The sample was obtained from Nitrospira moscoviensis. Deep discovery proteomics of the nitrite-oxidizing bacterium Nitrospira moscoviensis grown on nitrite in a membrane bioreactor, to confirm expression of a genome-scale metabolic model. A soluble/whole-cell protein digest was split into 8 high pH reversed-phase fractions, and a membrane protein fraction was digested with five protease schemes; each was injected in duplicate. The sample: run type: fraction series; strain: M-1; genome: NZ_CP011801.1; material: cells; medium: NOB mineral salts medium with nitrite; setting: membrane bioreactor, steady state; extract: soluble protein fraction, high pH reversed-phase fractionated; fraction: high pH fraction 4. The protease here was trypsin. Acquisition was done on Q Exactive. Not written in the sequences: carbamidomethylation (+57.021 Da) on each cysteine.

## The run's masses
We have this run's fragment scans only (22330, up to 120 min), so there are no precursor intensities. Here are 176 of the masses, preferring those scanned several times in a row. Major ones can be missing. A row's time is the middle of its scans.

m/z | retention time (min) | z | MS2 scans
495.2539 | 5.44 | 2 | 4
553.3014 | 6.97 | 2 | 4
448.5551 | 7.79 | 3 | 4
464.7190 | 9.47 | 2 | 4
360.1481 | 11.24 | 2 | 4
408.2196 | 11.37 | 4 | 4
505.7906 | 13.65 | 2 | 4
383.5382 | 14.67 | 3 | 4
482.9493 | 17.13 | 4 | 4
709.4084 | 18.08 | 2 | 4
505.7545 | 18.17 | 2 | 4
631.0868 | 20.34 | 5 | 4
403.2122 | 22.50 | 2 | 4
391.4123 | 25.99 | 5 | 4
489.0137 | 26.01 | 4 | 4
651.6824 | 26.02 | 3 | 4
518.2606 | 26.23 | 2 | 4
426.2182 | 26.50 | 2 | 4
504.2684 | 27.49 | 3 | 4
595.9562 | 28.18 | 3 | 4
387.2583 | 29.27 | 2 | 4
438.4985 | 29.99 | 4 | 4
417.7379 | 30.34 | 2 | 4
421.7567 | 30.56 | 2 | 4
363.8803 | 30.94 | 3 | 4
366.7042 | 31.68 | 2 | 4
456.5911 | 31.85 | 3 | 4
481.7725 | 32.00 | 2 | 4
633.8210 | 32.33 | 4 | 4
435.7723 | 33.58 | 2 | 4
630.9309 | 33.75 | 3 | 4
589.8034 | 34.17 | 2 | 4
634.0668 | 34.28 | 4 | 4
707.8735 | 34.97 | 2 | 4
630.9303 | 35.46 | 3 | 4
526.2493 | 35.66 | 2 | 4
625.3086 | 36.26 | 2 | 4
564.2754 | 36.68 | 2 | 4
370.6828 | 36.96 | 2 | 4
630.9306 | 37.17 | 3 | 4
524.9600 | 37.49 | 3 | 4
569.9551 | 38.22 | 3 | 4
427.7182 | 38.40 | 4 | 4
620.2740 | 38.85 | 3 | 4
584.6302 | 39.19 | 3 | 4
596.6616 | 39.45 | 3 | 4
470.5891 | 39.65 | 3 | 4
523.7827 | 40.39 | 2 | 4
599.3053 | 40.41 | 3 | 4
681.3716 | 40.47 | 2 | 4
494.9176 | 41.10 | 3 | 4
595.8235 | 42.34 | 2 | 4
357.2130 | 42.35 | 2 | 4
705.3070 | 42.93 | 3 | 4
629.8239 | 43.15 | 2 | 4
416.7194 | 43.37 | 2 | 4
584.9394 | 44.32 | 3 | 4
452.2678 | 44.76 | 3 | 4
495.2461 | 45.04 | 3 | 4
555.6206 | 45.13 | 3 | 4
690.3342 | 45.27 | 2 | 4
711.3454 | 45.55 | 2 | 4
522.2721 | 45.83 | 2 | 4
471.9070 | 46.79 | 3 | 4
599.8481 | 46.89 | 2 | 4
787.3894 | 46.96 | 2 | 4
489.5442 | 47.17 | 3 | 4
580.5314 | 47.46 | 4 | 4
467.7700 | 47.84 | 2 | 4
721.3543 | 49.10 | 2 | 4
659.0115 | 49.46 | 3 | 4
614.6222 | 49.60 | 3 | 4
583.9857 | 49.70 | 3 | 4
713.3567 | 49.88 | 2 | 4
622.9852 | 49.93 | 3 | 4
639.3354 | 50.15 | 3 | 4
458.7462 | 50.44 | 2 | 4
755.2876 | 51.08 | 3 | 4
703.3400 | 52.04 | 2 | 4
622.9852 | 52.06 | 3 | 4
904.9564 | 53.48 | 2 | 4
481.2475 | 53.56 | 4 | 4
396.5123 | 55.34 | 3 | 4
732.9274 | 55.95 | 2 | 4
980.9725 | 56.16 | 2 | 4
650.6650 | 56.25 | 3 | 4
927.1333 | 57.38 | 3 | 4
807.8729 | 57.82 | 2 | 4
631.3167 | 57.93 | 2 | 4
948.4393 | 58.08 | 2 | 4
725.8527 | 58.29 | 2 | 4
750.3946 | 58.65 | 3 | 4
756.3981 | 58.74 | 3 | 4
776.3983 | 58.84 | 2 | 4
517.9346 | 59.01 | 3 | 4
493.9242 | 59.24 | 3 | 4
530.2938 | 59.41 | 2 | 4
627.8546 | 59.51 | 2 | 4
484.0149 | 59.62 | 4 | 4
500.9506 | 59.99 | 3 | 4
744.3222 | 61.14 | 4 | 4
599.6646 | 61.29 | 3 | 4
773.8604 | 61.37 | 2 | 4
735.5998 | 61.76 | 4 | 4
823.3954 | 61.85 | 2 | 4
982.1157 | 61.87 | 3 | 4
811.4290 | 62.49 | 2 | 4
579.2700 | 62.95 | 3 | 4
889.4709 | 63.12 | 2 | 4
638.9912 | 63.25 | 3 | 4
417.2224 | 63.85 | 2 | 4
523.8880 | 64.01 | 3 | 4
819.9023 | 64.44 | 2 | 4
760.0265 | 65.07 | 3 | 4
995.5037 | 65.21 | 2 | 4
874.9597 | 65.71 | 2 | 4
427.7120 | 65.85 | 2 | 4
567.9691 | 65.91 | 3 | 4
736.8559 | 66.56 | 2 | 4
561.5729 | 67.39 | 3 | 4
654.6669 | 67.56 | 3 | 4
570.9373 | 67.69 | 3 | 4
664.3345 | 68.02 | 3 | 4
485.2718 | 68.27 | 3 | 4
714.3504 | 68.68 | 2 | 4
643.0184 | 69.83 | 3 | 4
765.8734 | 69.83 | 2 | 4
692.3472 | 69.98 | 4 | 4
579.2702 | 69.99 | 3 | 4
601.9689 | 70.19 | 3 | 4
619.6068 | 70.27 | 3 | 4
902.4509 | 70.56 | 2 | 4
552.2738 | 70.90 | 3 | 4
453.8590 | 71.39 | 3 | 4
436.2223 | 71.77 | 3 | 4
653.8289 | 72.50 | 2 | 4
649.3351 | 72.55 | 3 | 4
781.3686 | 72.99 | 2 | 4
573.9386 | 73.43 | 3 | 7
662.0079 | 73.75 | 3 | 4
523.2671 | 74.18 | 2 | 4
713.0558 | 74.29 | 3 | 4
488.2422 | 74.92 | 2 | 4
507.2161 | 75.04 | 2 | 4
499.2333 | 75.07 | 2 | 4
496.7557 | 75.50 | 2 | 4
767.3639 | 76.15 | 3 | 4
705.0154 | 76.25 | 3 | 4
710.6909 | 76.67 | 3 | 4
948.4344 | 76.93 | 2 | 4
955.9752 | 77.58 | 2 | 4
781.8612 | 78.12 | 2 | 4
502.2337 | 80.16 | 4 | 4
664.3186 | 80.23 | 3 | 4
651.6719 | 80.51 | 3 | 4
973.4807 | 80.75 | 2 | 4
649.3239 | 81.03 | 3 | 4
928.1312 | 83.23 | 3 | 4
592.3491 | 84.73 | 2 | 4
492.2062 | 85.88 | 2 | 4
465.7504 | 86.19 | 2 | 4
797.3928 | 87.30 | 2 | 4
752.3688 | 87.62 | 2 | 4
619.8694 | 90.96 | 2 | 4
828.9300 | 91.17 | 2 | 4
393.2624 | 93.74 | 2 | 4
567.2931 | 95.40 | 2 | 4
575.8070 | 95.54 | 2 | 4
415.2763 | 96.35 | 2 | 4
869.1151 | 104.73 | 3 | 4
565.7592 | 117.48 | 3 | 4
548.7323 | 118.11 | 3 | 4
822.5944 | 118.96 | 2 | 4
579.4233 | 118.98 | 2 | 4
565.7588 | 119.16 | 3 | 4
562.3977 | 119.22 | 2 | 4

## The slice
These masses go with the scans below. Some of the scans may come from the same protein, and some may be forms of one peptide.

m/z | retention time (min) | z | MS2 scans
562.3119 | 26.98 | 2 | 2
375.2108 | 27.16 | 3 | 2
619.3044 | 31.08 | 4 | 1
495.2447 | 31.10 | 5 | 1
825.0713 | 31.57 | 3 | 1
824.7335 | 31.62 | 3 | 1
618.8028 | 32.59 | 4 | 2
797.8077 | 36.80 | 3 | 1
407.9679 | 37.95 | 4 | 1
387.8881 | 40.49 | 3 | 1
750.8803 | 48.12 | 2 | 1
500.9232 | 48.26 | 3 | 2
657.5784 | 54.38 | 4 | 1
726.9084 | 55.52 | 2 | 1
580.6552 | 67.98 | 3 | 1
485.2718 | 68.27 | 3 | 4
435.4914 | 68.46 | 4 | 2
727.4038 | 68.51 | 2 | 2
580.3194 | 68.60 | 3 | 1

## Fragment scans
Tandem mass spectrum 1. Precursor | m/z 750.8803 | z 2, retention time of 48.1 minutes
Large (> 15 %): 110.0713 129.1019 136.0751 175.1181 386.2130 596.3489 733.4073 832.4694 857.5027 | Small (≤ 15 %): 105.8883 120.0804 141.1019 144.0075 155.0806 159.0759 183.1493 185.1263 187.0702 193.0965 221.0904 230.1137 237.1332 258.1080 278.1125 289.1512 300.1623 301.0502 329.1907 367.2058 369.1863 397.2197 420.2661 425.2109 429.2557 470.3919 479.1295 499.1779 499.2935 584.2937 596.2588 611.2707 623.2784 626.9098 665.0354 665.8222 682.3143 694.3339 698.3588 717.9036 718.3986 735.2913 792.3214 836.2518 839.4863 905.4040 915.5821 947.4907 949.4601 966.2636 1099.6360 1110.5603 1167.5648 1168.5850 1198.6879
Peptide: IGYGYDVHPLGPGR
How sure: almost certain, 99%
Source protein: 2-C-methyl-D-erythritol 2,4-cyclodiphosphate synthase (ispF, A0A0K2GFY9)
Ions assigned: 596.3489 [y6] | 136.0751 [imm(Y)] | 733.4073 [y7] | 386.2130 [y4] | 110.0713 [imm(H)] | 175.1181 [y1] | 832.4694 [y8] | 1167.5648 [y11] | 947.4907 [y9] | 329.1907 [y3] | 193.0965 [int GY-CO] | 694.3339 [y13++] | 367.2058 [y7++] | 1110.5603 [y10] | 155.0806 [int GP] | 499.1779 [int YGYD] | 221.0904 [int GY] | 499.2935 [y5] | 278.1125 [int GYG] | 665.8222 [y12++] | 369.1863 [y4-NH3] | 905.4040 [b8] | 584.2937 [y11++] | 237.1332 [int VH]

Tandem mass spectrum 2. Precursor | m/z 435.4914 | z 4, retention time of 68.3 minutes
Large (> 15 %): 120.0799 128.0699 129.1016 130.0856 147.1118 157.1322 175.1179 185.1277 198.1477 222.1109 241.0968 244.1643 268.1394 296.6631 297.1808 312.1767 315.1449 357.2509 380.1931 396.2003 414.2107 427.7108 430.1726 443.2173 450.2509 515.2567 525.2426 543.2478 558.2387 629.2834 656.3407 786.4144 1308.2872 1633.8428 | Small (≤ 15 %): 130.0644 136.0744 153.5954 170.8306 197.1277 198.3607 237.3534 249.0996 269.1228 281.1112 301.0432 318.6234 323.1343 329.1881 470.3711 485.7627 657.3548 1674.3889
Peptide: ERQEIAIIEHYLPK
How sure: almost certain, 99%
Source protein: GatB/YqeY domain-containing protein (NITMOv2_1125, A0A0K2G9A9)
Ions assigned: 543.2478 [b4] | 525.2426 [b4-H2O] | 396.2003 [b3-H2O] | 244.1643 [y2] | 414.2107 [b3] | 515.2567 [a4] | 430.1726 [int EHY] | 786.4144 [y6] | 656.3407 [b5] | 147.1118 [y1] | 129.1016 [y1-H2O] | 450.2509 [y7++] | 268.1394 [b2-H2O] | 130.0856 [y1-NH3] | 357.2509 [y3] | 380.1931 [int IEH] | 329.1881 [y5++] | 269.1228 [b2-NH3] | 136.0744 [imm(Y)]

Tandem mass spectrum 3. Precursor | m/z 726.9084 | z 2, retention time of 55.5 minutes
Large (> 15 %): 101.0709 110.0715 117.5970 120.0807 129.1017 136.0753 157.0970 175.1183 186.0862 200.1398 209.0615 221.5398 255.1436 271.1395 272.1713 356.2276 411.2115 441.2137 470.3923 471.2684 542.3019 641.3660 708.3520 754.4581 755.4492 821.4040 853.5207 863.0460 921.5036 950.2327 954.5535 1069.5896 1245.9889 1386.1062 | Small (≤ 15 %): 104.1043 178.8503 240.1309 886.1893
Peptide: VGNIDTVIVAQAPR
How sure: almost certain, 99%
Source protein: 2-C-methyl-D-erythritol 2,4-cyclodiphosphate synthase (ispF, A0A0K2GFY9)
Ions assigned: 271.1395 [b3] | 754.4581 [y7] | 1069.5896 [y10] | 641.3660 [y6] | 175.1183 [y1] | 542.3019 [y5] | 853.5207 [y8] | 101.0709 [imm(Q)] | 129.1017 [a2] | 157.0970 [b2] | 272.1713 [y2] | 255.1436 [y2-NH3] | 471.2684 [y4]

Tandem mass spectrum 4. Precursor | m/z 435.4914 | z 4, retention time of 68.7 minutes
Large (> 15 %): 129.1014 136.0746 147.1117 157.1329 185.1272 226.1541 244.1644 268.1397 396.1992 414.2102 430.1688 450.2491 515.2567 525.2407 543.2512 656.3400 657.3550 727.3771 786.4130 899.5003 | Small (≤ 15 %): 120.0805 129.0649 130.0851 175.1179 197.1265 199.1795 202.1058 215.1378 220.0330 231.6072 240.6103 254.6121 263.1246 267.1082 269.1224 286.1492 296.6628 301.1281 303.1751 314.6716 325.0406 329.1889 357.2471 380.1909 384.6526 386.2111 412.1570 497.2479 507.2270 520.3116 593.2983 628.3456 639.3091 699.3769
The same precursor as scan 2 and at about the same time. Shared peaks include scan 2's b4, b5, y1, y2, y3, y5++, y6 and y7++.
Peptide: ERQEIAIIEHYLPK
How sure: almost certain, 99%
Source protein: GatB/YqeY domain-containing protein (NITMOv2_1125, A0A0K2G9A9)
Ions assigned: 543.2512 [b4] | 157.1329 [int IA-CO] | 244.1644 [y2] | 396.1992 [b3-H2O] | 525.2407 [b4-H2O] | 515.2567 [a4] | 656.3400 [b5] | 414.2102 [b3] | 430.1688 [int EHY] | 268.1397 [b2-H2O] | 727.3771 [b6] | 129.1014 [y1-H2O] | 136.0746 [imm(Y)] | 147.1117 [y1] | 226.1541 [y2-H2O] | 899.5003 [y7] | 450.2491 [y7++] | 786.4130 [y6] | 185.1272 [int IA] | 380.1909 [int IEH] | 357.2471 [y3] | 329.1889 [y5++] | 286.1492 [b2] | 301.1281 [int HY] | 267.1082 [int EH] | 130.0851 [y1-NH3] | 520.3116 [y4] | 386.2111 [a3] | 639.3091 [b5-NH3] | 263.1246 [b4-H2O++] | 269.1224 [b2-NH3] | 699.3769 [a6]

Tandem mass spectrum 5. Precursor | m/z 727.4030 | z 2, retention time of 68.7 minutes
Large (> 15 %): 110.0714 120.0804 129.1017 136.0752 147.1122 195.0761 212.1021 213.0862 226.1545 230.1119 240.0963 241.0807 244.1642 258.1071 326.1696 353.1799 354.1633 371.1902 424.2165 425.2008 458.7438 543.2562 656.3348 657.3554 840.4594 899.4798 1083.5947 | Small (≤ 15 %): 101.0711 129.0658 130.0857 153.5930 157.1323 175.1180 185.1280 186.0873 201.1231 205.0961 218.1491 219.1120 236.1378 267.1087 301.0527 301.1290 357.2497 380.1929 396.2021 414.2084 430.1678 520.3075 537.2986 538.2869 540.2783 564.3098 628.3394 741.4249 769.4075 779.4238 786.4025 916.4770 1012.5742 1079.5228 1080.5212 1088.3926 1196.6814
Relative to scan 2, this peptide measures about 285.15 Da lighter. The peaks in common include scan 2's y1, y2, y3 and y6. Shifted by that mass: that scan's b4 to 258.1071 (b2 here), b5 to 371.1902 (b3 here).
Peptide: QEIAIIEHYLPK
How sure: almost certain, 99%
Source protein: GatB/YqeY domain-containing protein (NITMOv2_1125, A0A0K2G9A9)
Ions assigned: 244.1642 [y2] | 258.1071 [b2] | 354.1633 [b3-NH3] | 230.1119 [a2] | 129.1017 [y1-H2O] | 110.0714 [imm(H)] | 543.2562 [int IEHY] | 240.0963 [b2-H2O] | 147.1122 [y1] | 425.2008 [b4-NH3] | 241.0807 [b2-NH3] | 226.1545 [y2-H2O] | 371.1902 [b3] | 424.2165 [b4-H2O] | 899.4798 [y7] | 353.1799 [b3-H2O] | 136.0752 [imm(Y)] | 458.7438 [b8-H2O++] | 916.4770 [b8-H2O] | 538.2869 [b5-NH3] | 380.1929 [int IEH] | 414.2084 [int HYL] | 185.1280 [int IA] | 430.1678 [int EHY] | 779.4238 [b7-H2O] | 1080.5212 [b9-NH3] | 786.4025 [y6] | 157.1323 [int IA-CO] | 101.0711 [a1] | 520.3075 [y4] | 301.1290 [int HY] | 357.2497 [y3] | 537.2986 [b5-H2O] | 1196.6814 [y10] | 130.0857 [y1-NH3] | 1012.5742 [y8] | 267.1087 [int EH] | 540.2783 [b9-H2O++]

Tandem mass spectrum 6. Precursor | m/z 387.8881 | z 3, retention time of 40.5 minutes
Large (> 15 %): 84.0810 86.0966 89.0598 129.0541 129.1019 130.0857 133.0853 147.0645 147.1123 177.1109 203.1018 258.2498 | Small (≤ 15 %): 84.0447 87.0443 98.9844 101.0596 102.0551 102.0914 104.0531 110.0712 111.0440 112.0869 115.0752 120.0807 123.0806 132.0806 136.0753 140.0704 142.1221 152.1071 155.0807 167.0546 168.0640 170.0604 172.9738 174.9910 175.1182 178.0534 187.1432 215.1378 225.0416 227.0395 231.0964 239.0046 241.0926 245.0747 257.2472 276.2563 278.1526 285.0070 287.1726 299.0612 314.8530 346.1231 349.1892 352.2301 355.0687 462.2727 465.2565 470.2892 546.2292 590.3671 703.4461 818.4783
Peptide: LTEDLKLAMK
How sure: almost certain, 99%
Source protein: GatB/YqeY domain-containing protein (NITMOv2_1125, A0A0K2G9A9)
Ions assigned: 86.0966 [imm(L/I)] | 129.1019 [y1-H2O] | 84.0810 [imm(K-NH3)] | 147.1123 [y1] | 130.0857 [y1-NH3] | 187.1432 [a2] | 462.2727 [y4] | 104.0531 [imm(M)] | 278.1526 [y2] | 352.2301 [y6++] | 102.0551 [imm(E)] | 346.1231 [int TED] | 84.0447 [imm(E-H2O)] | 818.4783 [y7] | 287.1726 [y5-NH3++] | 349.1892 [y3] | 465.2565 [y8-H2O++] | 590.3671 [y5] | 703.4461 [y6] | 215.1378 [b2]

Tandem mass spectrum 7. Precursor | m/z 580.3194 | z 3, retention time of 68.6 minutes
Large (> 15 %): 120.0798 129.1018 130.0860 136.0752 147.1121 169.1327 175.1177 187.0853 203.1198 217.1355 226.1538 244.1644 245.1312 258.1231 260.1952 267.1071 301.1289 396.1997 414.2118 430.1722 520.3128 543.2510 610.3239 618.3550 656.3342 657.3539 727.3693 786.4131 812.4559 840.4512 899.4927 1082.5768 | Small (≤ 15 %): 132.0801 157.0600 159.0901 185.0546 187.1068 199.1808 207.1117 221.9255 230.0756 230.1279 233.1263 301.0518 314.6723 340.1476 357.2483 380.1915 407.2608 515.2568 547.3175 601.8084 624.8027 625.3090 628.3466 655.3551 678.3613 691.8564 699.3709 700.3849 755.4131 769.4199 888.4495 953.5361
The same neutral mass as scan 2, in a different charge state and at about the same time. The peaks in common include scan 2's b3, b4, b5, y1, y2, y3 and y6.
Peptide: ERQEIAIIEHYLPK
How sure: almost certain, 98%
Source protein: GatB/YqeY domain-containing protein (NITMOv2_1125, A0A0K2G9A9)
Ions assigned: 727.3693 [b6] | 543.2510 [b4] | 129.1018 [y1-H2O] | 244.1644 [y2] | 656.3342 [b5] | 147.1121 [y1] | 840.4512 [b7] | 130.0860 [y1-NH3] | 136.0752 [imm(Y)] | 610.3239 [b10++] | 430.1722 [int EHY] | 812.4559 [a7] | 1082.5768 [b9] | 899.4927 [y7] | 396.1997 [b3-H2O] | 267.1071 [int EH] | 301.1289 [int HY] | 520.3128 [y4] | 414.2118 [b3] | 226.1538 [y2-H2O] | 786.4131 [y6] | 699.3709 [a6] | 380.1915 [int IEH] | 515.2568 [a4] | 953.5361 [b8] | 691.8564 [b11++] | 357.2483 [y3] | 601.8084 [b10-NH3++]

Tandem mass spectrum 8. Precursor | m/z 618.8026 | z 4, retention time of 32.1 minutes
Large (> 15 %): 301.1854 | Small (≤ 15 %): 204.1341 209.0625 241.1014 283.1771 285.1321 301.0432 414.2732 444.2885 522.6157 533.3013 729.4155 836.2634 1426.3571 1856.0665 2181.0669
Peptide: HFPGHGDTNADSHKELPVVTASR
How sure: about even, 60%
Runners-up: something unlisted, about even, 40%
Source protein: Beta-N-acetylglucosaminidase (nagZ, A0A0K2G6R4), if the peptide is right
Ions assigned: 285.1321 [b2] | 729.4155 [y7] | 533.3013 [y5]

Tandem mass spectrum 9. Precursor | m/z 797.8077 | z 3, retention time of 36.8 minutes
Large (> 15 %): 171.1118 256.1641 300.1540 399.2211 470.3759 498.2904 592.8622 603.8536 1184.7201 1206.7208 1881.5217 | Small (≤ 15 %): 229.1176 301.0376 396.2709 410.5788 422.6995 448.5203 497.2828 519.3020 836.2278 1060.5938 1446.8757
Peptide: no peptide assigned

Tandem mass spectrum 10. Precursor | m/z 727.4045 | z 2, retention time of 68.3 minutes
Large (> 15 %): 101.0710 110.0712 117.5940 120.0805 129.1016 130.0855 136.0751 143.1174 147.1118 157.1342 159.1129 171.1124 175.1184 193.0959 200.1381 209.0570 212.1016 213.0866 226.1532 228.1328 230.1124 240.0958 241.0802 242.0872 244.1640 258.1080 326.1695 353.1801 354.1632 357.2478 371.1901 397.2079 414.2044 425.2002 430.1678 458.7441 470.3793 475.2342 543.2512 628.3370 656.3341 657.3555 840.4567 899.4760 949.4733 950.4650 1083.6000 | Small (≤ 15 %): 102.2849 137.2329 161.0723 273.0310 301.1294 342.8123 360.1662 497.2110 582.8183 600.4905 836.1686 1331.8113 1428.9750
Same precursor as scan 5 and at about the same time. Shared peaks include scan 5's b2, b3, y1, y2 and y3.
Peptide: QEIAIIEHYLPK
How sure: highly likely, 90%
Source protein: GatB/YqeY domain-containing protein (NITMOv2_1125, A0A0K2G9A9)
Ions assigned: 244.1640 [y2] | 258.1080 [b2] | 110.0712 [imm(H)] | 354.1632 [b3-NH3] | 147.1118 [y1] | 240.0958 [b2-H2O] | 230.1124 [a2] | 129.1016 [y1-H2O] | 543.2512 [int IEHY] | 226.1532 [y2-H2O] | 425.2002 [b4-NH3] | 136.0751 [imm(Y)] | 371.1901 [b3] | 430.1678 [int EHY] | 458.7441 [b8-H2O++] | 353.1801 [b3-H2O] | 241.0802 [b2-NH3] | 130.0855 [y1-NH3] | 357.2478 [y3] | 101.0710 [a1] | 301.1294 [int HY]

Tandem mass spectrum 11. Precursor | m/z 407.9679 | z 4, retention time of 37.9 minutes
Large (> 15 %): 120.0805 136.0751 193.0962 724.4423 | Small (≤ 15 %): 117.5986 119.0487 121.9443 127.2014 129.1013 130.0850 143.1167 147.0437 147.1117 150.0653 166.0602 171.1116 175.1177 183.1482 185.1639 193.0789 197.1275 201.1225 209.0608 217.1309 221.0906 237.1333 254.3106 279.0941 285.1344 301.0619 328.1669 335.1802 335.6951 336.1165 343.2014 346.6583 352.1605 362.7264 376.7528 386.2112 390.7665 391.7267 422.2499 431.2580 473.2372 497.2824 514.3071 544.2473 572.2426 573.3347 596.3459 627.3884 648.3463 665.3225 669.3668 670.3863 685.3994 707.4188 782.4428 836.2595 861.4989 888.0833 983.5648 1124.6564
Compared with scan 1, this peptide measures about 128.10 Da heavier. Shifted by that mass, divided by the ion's charge: scan 1's y4 to 514.3071 (y5 here), y5 to 627.3884 (y6 here), y6 to 724.4423 (y7 here), y7 to 861.4989 (y8 here), y7++ to 431.2580 (y8++ here).
Peptide: IGYGYDVHPLGPGRK
How sure: almost certain, 99%
Source protein: 2-C-methyl-D-erythritol 2,4-cyclodiphosphate synthase (ispF, A0A0K2GFY9)
Ions assigned: 136.0751 [imm(Y)] | 193.0962 [int GY-CO] | 724.4423 [y7] | 221.0906 [int GY] | 336.1165 [int GYD] | 514.3071 [y5] | 129.1013 [y1-H2O] | 237.1333 [int VH] | 648.3463 [y12++] | 352.1605 [int DVH] | 171.1116 [b2] | 130.0850 [y1-NH3] | 861.4989 [y8] | 147.1117 [y1] | 362.7264 [y7++] | 343.2014 [y3-NH3] | 143.1167 [a2] | 707.4188 [y7-NH3] | 497.2824 [y5-NH3] | 431.2580 [y8++] | 279.0941 [int YD] | 627.3884 [y6]

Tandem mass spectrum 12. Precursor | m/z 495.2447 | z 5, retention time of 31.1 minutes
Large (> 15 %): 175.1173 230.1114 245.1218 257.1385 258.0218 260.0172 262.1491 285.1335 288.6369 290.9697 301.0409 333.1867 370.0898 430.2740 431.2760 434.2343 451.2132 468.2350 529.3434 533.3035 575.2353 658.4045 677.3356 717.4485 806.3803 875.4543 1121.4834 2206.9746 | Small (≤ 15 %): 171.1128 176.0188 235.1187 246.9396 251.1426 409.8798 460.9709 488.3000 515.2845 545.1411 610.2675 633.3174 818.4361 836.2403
Peptide: HFPGHGDTNADSHKELPVVTASR
How sure: highly likely, 90%
Source protein: Beta-N-acetylglucosaminidase (nagZ, A0A0K2G6R4)
Ions assigned: 434.2343 [y4] | 285.1335 [b2] | 257.1385 [a2] | 175.1173 [y1] | 533.3035 [y5] | 333.1867 [y3] | 288.6369 [b5++] | 575.2353 [b11++] | 245.1218 [y2-NH3] | 262.1491 [y2] | 515.2845 [y5-H2O]

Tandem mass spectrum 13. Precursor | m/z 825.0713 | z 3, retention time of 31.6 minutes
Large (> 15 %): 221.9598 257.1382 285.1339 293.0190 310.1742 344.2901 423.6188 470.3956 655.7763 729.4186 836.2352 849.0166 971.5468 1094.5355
Peptide: HFPGHGDTNADSHKELPVVTASR at M+1
How sure: about even, 60%
Runners-up: something unlisted, about even, 40%
Source protein: Beta-N-acetylglucosaminidase (nagZ, A0A0K2G6R4), if the peptide is right
Ions assigned: 285.1339 [b2] | 257.1382 [a2] | 729.4186 [y7] | 1094.5355 [y21++] | 971.5468 [y9]

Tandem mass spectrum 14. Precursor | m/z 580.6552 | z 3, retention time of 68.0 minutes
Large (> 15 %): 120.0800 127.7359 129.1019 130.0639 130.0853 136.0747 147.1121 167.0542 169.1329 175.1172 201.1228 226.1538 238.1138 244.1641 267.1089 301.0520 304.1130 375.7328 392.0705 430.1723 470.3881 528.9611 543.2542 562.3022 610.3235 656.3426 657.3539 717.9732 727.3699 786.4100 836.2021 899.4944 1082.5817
Peptide: ERQEIAIIEHYLPK at M+1
How sure: almost certain, 99%
Source protein: GatB/YqeY domain-containing protein (NITMOv2_1125, A0A0K2G9A9)
Ions assigned: 129.1019 [y1-H2O] | 727.3699 [b6] | 136.0747 [imm(Y)] | 543.2542 [b4] | 244.1641 [y2] | 147.1121 [y1] | 130.0853 [y1-NH3] | 430.1723 [int EHY] | 610.3235 [b10++] | 899.4944 [y7] | 1082.5817 [b9] | 786.4100 [y6] | 267.1089 [int EH] | 226.1538 [y2-H2O]

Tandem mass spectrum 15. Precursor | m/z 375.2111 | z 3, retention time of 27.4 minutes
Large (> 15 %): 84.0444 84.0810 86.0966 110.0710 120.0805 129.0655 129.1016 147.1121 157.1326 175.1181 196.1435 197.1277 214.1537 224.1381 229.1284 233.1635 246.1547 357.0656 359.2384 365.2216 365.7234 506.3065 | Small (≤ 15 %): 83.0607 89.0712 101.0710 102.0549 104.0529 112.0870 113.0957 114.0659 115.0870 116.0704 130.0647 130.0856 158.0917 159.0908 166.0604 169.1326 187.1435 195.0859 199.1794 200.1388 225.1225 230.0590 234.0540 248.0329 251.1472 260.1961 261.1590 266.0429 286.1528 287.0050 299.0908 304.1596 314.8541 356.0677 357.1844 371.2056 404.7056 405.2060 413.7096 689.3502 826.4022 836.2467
Peptide: ALLHSIDQAR
How sure: highly likely, 90%
Source protein: Beta-N-acetylglucosaminidase (nagZ, A0A0K2G6R4)
Ions assigned: 86.0966 [imm(L/I)] | 175.1181 [y1] | 246.1547 [y2] | 110.0710 [imm(H)] | 157.1326 [a2] | 84.0444 [imm(Q-NH3)] | 229.1284 [y2-NH3] | 689.3502 [y6] | 158.0917 [y1-NH3] | 101.0710 [imm(Q)] | 404.7056 [y7-H2O++] | 413.7096 [y7++] | 112.0870 [imm(R-NH3)] | 357.1844 [y3-NH3]

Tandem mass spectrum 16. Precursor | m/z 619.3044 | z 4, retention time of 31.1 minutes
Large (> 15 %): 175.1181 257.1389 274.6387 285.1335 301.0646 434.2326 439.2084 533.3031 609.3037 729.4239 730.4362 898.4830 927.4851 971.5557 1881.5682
Peptide: HFPGHGDTNADSHKELPVVTASR at M+2
How sure: highly likely, 90%
Source protein: Beta-N-acetylglucosaminidase (nagZ, A0A0K2G6R4)
Ions assigned: 257.1389 [a2] | 729.4239 [y7] | 285.1335 [b2] | 971.5557 [y9] | 175.1181 [y1] | 434.2326 [y4] | 439.2084 [b4] | 533.3031 [y5]

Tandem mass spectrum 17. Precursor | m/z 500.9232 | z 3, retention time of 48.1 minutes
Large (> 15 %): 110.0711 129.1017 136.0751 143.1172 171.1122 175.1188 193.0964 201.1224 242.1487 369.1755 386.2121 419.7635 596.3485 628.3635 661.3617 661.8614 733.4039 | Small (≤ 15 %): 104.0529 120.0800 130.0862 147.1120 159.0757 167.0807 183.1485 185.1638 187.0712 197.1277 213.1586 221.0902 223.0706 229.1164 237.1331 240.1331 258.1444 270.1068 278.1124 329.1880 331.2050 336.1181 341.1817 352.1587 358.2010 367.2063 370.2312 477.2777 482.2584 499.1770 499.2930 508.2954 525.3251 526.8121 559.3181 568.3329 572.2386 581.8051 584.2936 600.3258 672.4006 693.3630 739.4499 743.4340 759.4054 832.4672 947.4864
The same neutral mass as scan 1, at another charge and at about the same time. The peaks in common include scan 1's y4, y5, y6, y7, y7++, y8, y9 and y11++.
Peptide: IGYGYDVHPLGPGR
How sure: almost certain, 99%
Source protein: 2-C-methyl-D-erythritol 2,4-cyclodiphosphate synthase (ispF, A0A0K2GFY9)
Ions assigned: 596.3485 [y6] | 136.0751 [imm(Y)] | 110.0711 [imm(H)] | 171.1122 [b2] | 733.4039 [y7] | 175.1188 [y1] | 386.2121 [y4] | 143.1172 [a2] | 336.1181 [int GYD] | 947.4864 [y9] | 367.2063 [y7++] | 499.2930 [y5] | 584.2936 [y11++] | 832.4672 [y8] | 499.1770 [int YGYD] | 329.1880 [y3] | 278.1124 [int GYG] | 352.1587 [int DVH]

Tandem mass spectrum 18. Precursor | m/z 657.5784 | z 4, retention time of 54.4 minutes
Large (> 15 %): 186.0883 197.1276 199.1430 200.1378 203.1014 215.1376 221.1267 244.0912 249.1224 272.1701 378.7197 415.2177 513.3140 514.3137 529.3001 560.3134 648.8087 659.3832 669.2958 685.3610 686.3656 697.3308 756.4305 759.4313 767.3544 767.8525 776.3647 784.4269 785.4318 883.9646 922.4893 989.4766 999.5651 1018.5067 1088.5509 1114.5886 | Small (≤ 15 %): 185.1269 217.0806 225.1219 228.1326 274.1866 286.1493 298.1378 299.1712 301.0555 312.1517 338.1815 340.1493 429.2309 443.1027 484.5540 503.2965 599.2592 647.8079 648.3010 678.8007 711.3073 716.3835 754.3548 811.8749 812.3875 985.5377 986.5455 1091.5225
Peptide: FTPVN[Deamidated]GQDHRLPYDGTAPVGTQVR at M+1
How sure: highly likely, 85%
Runners-up: something unlisted, less likely, 15%
Source protein: Putative 2,5-diketo-D-gluconic acid reductase (NITMOv2_2022, A0A0K2GC65)
Ions assigned: 756.4305 [y7] | 560.3134 [y5] | 221.1267 [a2] | 659.3832 [y6] | 378.7197 [y7++] | 883.9646 [y16++] | 249.1224 [b2] | 986.5455 [y10 iso1] | 1091.5225 [y20++] | 985.5377 [y10] | 312.1517 [int PVN[Deamidated]] | 503.2965 [y4] | 274.1866 [y2]

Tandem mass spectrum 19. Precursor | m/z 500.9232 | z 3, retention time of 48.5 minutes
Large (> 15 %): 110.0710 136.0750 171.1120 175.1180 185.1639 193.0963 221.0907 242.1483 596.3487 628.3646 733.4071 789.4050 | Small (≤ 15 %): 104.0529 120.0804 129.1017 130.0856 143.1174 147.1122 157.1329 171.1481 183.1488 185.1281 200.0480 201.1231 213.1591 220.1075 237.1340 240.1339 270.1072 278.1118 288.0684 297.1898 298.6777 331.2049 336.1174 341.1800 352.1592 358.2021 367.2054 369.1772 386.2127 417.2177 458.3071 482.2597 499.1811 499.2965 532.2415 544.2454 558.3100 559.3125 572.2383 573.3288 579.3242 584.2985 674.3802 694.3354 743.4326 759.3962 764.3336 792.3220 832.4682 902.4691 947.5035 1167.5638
The same precursor as scan 17 and at about the same time. Recurring here: scan 17's y4, y5, y6, y7, y7++, y8, y9 and y11++.
Peptide: IGYGYDVHPLGPGR
How sure: almost certain, 99%
Source protein: 2-C-methyl-D-erythritol 2,4-cyclodiphosphate synthase (ispF, A0A0K2GFY9)
Ions assigned: 596.3487 [y6] | 136.0750 [imm(Y)] | 110.0710 [imm(H)] | 193.0963 [int GY-CO] | 733.4071 [y7] | 171.1120 [b2] | 175.1180 [y1] | 221.0907 [int GY] | 386.2127 [y4] | 143.1174 [a2] | 336.1174 [int GYD] | 237.1340 [int VH] | 367.2054 [y7++] | 584.2985 [y11++] | 947.5035 [y9] | 832.4682 [y8] | 499.2965 [y5] | 579.3242 [y6-NH3] | 694.3354 [y13++] | 298.6777 [y6++] | 278.1118 [int GYG] | 352.1592 [int DVH] | 499.1811 [int YGYD]

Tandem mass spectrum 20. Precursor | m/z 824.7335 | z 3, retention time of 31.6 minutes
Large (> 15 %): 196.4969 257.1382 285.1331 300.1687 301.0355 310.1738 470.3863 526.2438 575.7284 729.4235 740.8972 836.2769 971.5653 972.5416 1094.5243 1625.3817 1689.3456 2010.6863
Peptide: HFPGHGDTNADSHKELPVVTASR
How sure: about even, 60%
Runners-up: something unlisted, about even, 40%
Source protein: Beta-N-acetylglucosaminidase (nagZ, A0A0K2G6R4), if the peptide is right
Ions assigned: 285.1331 [b2] | 257.1382 [a2] | 729.4235 [y7] | 1094.5243 [y21++] | 971.5653 [y9]

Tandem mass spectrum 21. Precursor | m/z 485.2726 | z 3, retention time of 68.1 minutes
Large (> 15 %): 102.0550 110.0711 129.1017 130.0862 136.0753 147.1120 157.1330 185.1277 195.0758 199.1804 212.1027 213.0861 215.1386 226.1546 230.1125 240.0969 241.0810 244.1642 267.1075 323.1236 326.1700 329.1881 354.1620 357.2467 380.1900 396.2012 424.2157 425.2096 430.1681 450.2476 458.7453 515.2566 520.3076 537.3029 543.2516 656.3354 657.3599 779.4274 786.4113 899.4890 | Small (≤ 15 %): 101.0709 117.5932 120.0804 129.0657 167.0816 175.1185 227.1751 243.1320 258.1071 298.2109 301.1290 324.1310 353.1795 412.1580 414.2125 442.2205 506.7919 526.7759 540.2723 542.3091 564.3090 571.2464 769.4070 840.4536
The same neutral mass as scan 10, in a different charge state and at about the same time. Recurring here: that scan's b2, y1, y2 and y3.
Peptide: QEIAIIEHYLPK
How sure: almost certain, 99%
Source protein: GatB/YqeY domain-containing protein (NITMOv2_1125, A0A0K2G9A9)
Ions assigned: 244.1642 [y2] | 110.0711 [imm(H)] | 157.1330 [int IA-CO] | 458.7453 [b8-H2O++] | 129.1017 [y1-H2O] | 185.1277 [int IA] | 424.2157 [b4-H2O] | 543.2516 [int IEHY] | 147.1120 [y1] | 430.1681 [int EHY] | 786.4113 [y6] | 537.3029 [b5-H2O] | 450.2476 [y7++] | 354.1620 [b3-NH3] | 779.4274 [b7-H2O] | 226.1546 [y2-H2O] | 136.0753 [imm(Y)] | 899.4890 [y7] | 657.3599 [y5] | 215.1386 [int EI-CO] | 241.0810 [b2-NH3] | 102.0550 [imm(E)] | 199.1804 [int II-CO] | 240.0969 [b2-H2O] | 329.1881 [y5++] | 230.1125 [a2] | 267.1075 [int EH] | 520.3076 [y4] | 130.0862 [y1-NH3] | 357.2467 [y3] | 380.1900 [int IEH] | 301.1290 [int HY] | 412.1580 [int EHY-H2O] | 414.2125 [int HYL] | 101.0709 [a1] | 258.1071 [b2] | 353.1795 [b3-H2O] | 542.3091 [y9++] | 540.2723 [b9-H2O++] | 298.2109 [int IAI] | 227.1751 [int II] | 506.7919 [y8++] | 442.2205 [b4] | 243.1320 [int EI]

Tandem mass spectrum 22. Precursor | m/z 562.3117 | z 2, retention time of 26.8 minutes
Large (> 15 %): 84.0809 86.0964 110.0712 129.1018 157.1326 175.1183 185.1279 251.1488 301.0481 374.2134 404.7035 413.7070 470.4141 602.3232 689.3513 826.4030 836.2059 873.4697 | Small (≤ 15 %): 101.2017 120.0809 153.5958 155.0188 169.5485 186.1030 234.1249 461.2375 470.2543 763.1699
Same neutral mass as scan 15, in a different charge state. The peaks in common include that scan's y1, y6 and y7++.
Peptide: ALLHSIDQAR
How sure: almost certain, 99%
Source protein: Beta-N-acetylglucosaminidase (nagZ, A0A0K2G6R4)
Ions assigned: 110.0712 [imm(H)] | 86.0964 [imm(L/I)] | 689.3513 [y6] | 413.7070 [y7++] | 175.1183 [y1] | 826.4030 [y7] | 185.1279 [b2] | 157.1326 [a2] | 251.1488 [int LH] | 374.2134 [y3] | 602.3232 [y5] | 404.7035 [y7-H2O++] | 470.2543 [y8++]

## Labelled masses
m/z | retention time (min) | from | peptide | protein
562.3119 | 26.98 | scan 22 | ALLHSIDQAR | nagZ
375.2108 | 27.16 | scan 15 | ALLHSIDQAR | nagZ
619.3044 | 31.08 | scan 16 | HFPGHGDTNADSHKELPVVTASR at M+2 | nagZ
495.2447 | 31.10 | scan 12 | HFPGHGDTNADSHKELPVVTASR | nagZ
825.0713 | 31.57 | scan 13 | HFPGHGDTNADSHKELPVVTASR at M+1 (uncertain) | nagZ, if the peptide is right
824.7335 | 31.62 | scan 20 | HFPGHGDTNADSHKELPVVTASR (uncertain) | nagZ, if the peptide is right
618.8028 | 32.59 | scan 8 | HFPGHGDTNADSHKELPVVTASR (uncertain) | nagZ, if the peptide is right
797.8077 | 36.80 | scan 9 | unlabelled | -
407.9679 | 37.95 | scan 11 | IGYGYDVHPLGPGRK | ispF
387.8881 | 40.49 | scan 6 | LTEDLKLAMK | GatB/YqeY domain-containing protein (A0A0K2G9A9)
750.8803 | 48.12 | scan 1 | IGYGYDVHPLGPGR | ispF
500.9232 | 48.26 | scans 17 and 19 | IGYGYDVHPLGPGR | ispF
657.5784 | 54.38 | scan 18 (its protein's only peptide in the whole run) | FTPVN[Deamidated]GQDHRLPYDGTAPVGTQVR at M+1 | Putative 2,5-diketo-D-gluconic acid reductase (A0A0K2GC65) (rests on one peptide)
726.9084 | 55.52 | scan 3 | VGNIDTVIVAQAPR | ispF
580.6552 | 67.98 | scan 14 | ERQEIAIIEHYLPK at M+1 | GatB/YqeY domain-containing protein (A0A0K2G9A9)
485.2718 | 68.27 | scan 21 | QEIAIIEHYLPK | GatB/YqeY domain-containing protein (A0A0K2G9A9)
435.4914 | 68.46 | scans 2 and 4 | ERQEIAIIEHYLPK | GatB/YqeY domain-containing protein (A0A0K2G9A9)
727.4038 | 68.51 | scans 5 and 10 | QEIAIIEHYLPK | GatB/YqeY domain-containing protein (A0A0K2G9A9)
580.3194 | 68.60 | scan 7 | ERQEIAIIEHYLPK | GatB/YqeY domain-containing protein (A0A0K2G9A9)

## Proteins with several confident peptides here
- Scans 1, 3, 11, 17 and 19: 3 peptides of 2-C-methyl-D-erythritol 2,4-cyclodiphosphate synthase (ispF, A0A0K2GFY9). These scans cover residues 3-17 and 91-104 of its 157 residues.
- Scans 2, 4, 5, 6, 7, 10, 14 and 21: 3 peptides of GatB/YqeY domain-containing protein (NITMOv2_1125, A0A0K2G9A9). These scans cover residues 7-16 and 79-92 of its 149 residues.
- Scans 12, 15, 16 and 22: 2 peptides of Beta-N-acetylglucosaminidase (nagZ, A0A0K2G6R4). These scans cover residues 171-193 and 350-359 of its 367 residues. Scans 8, 13 and 20 may belong here too.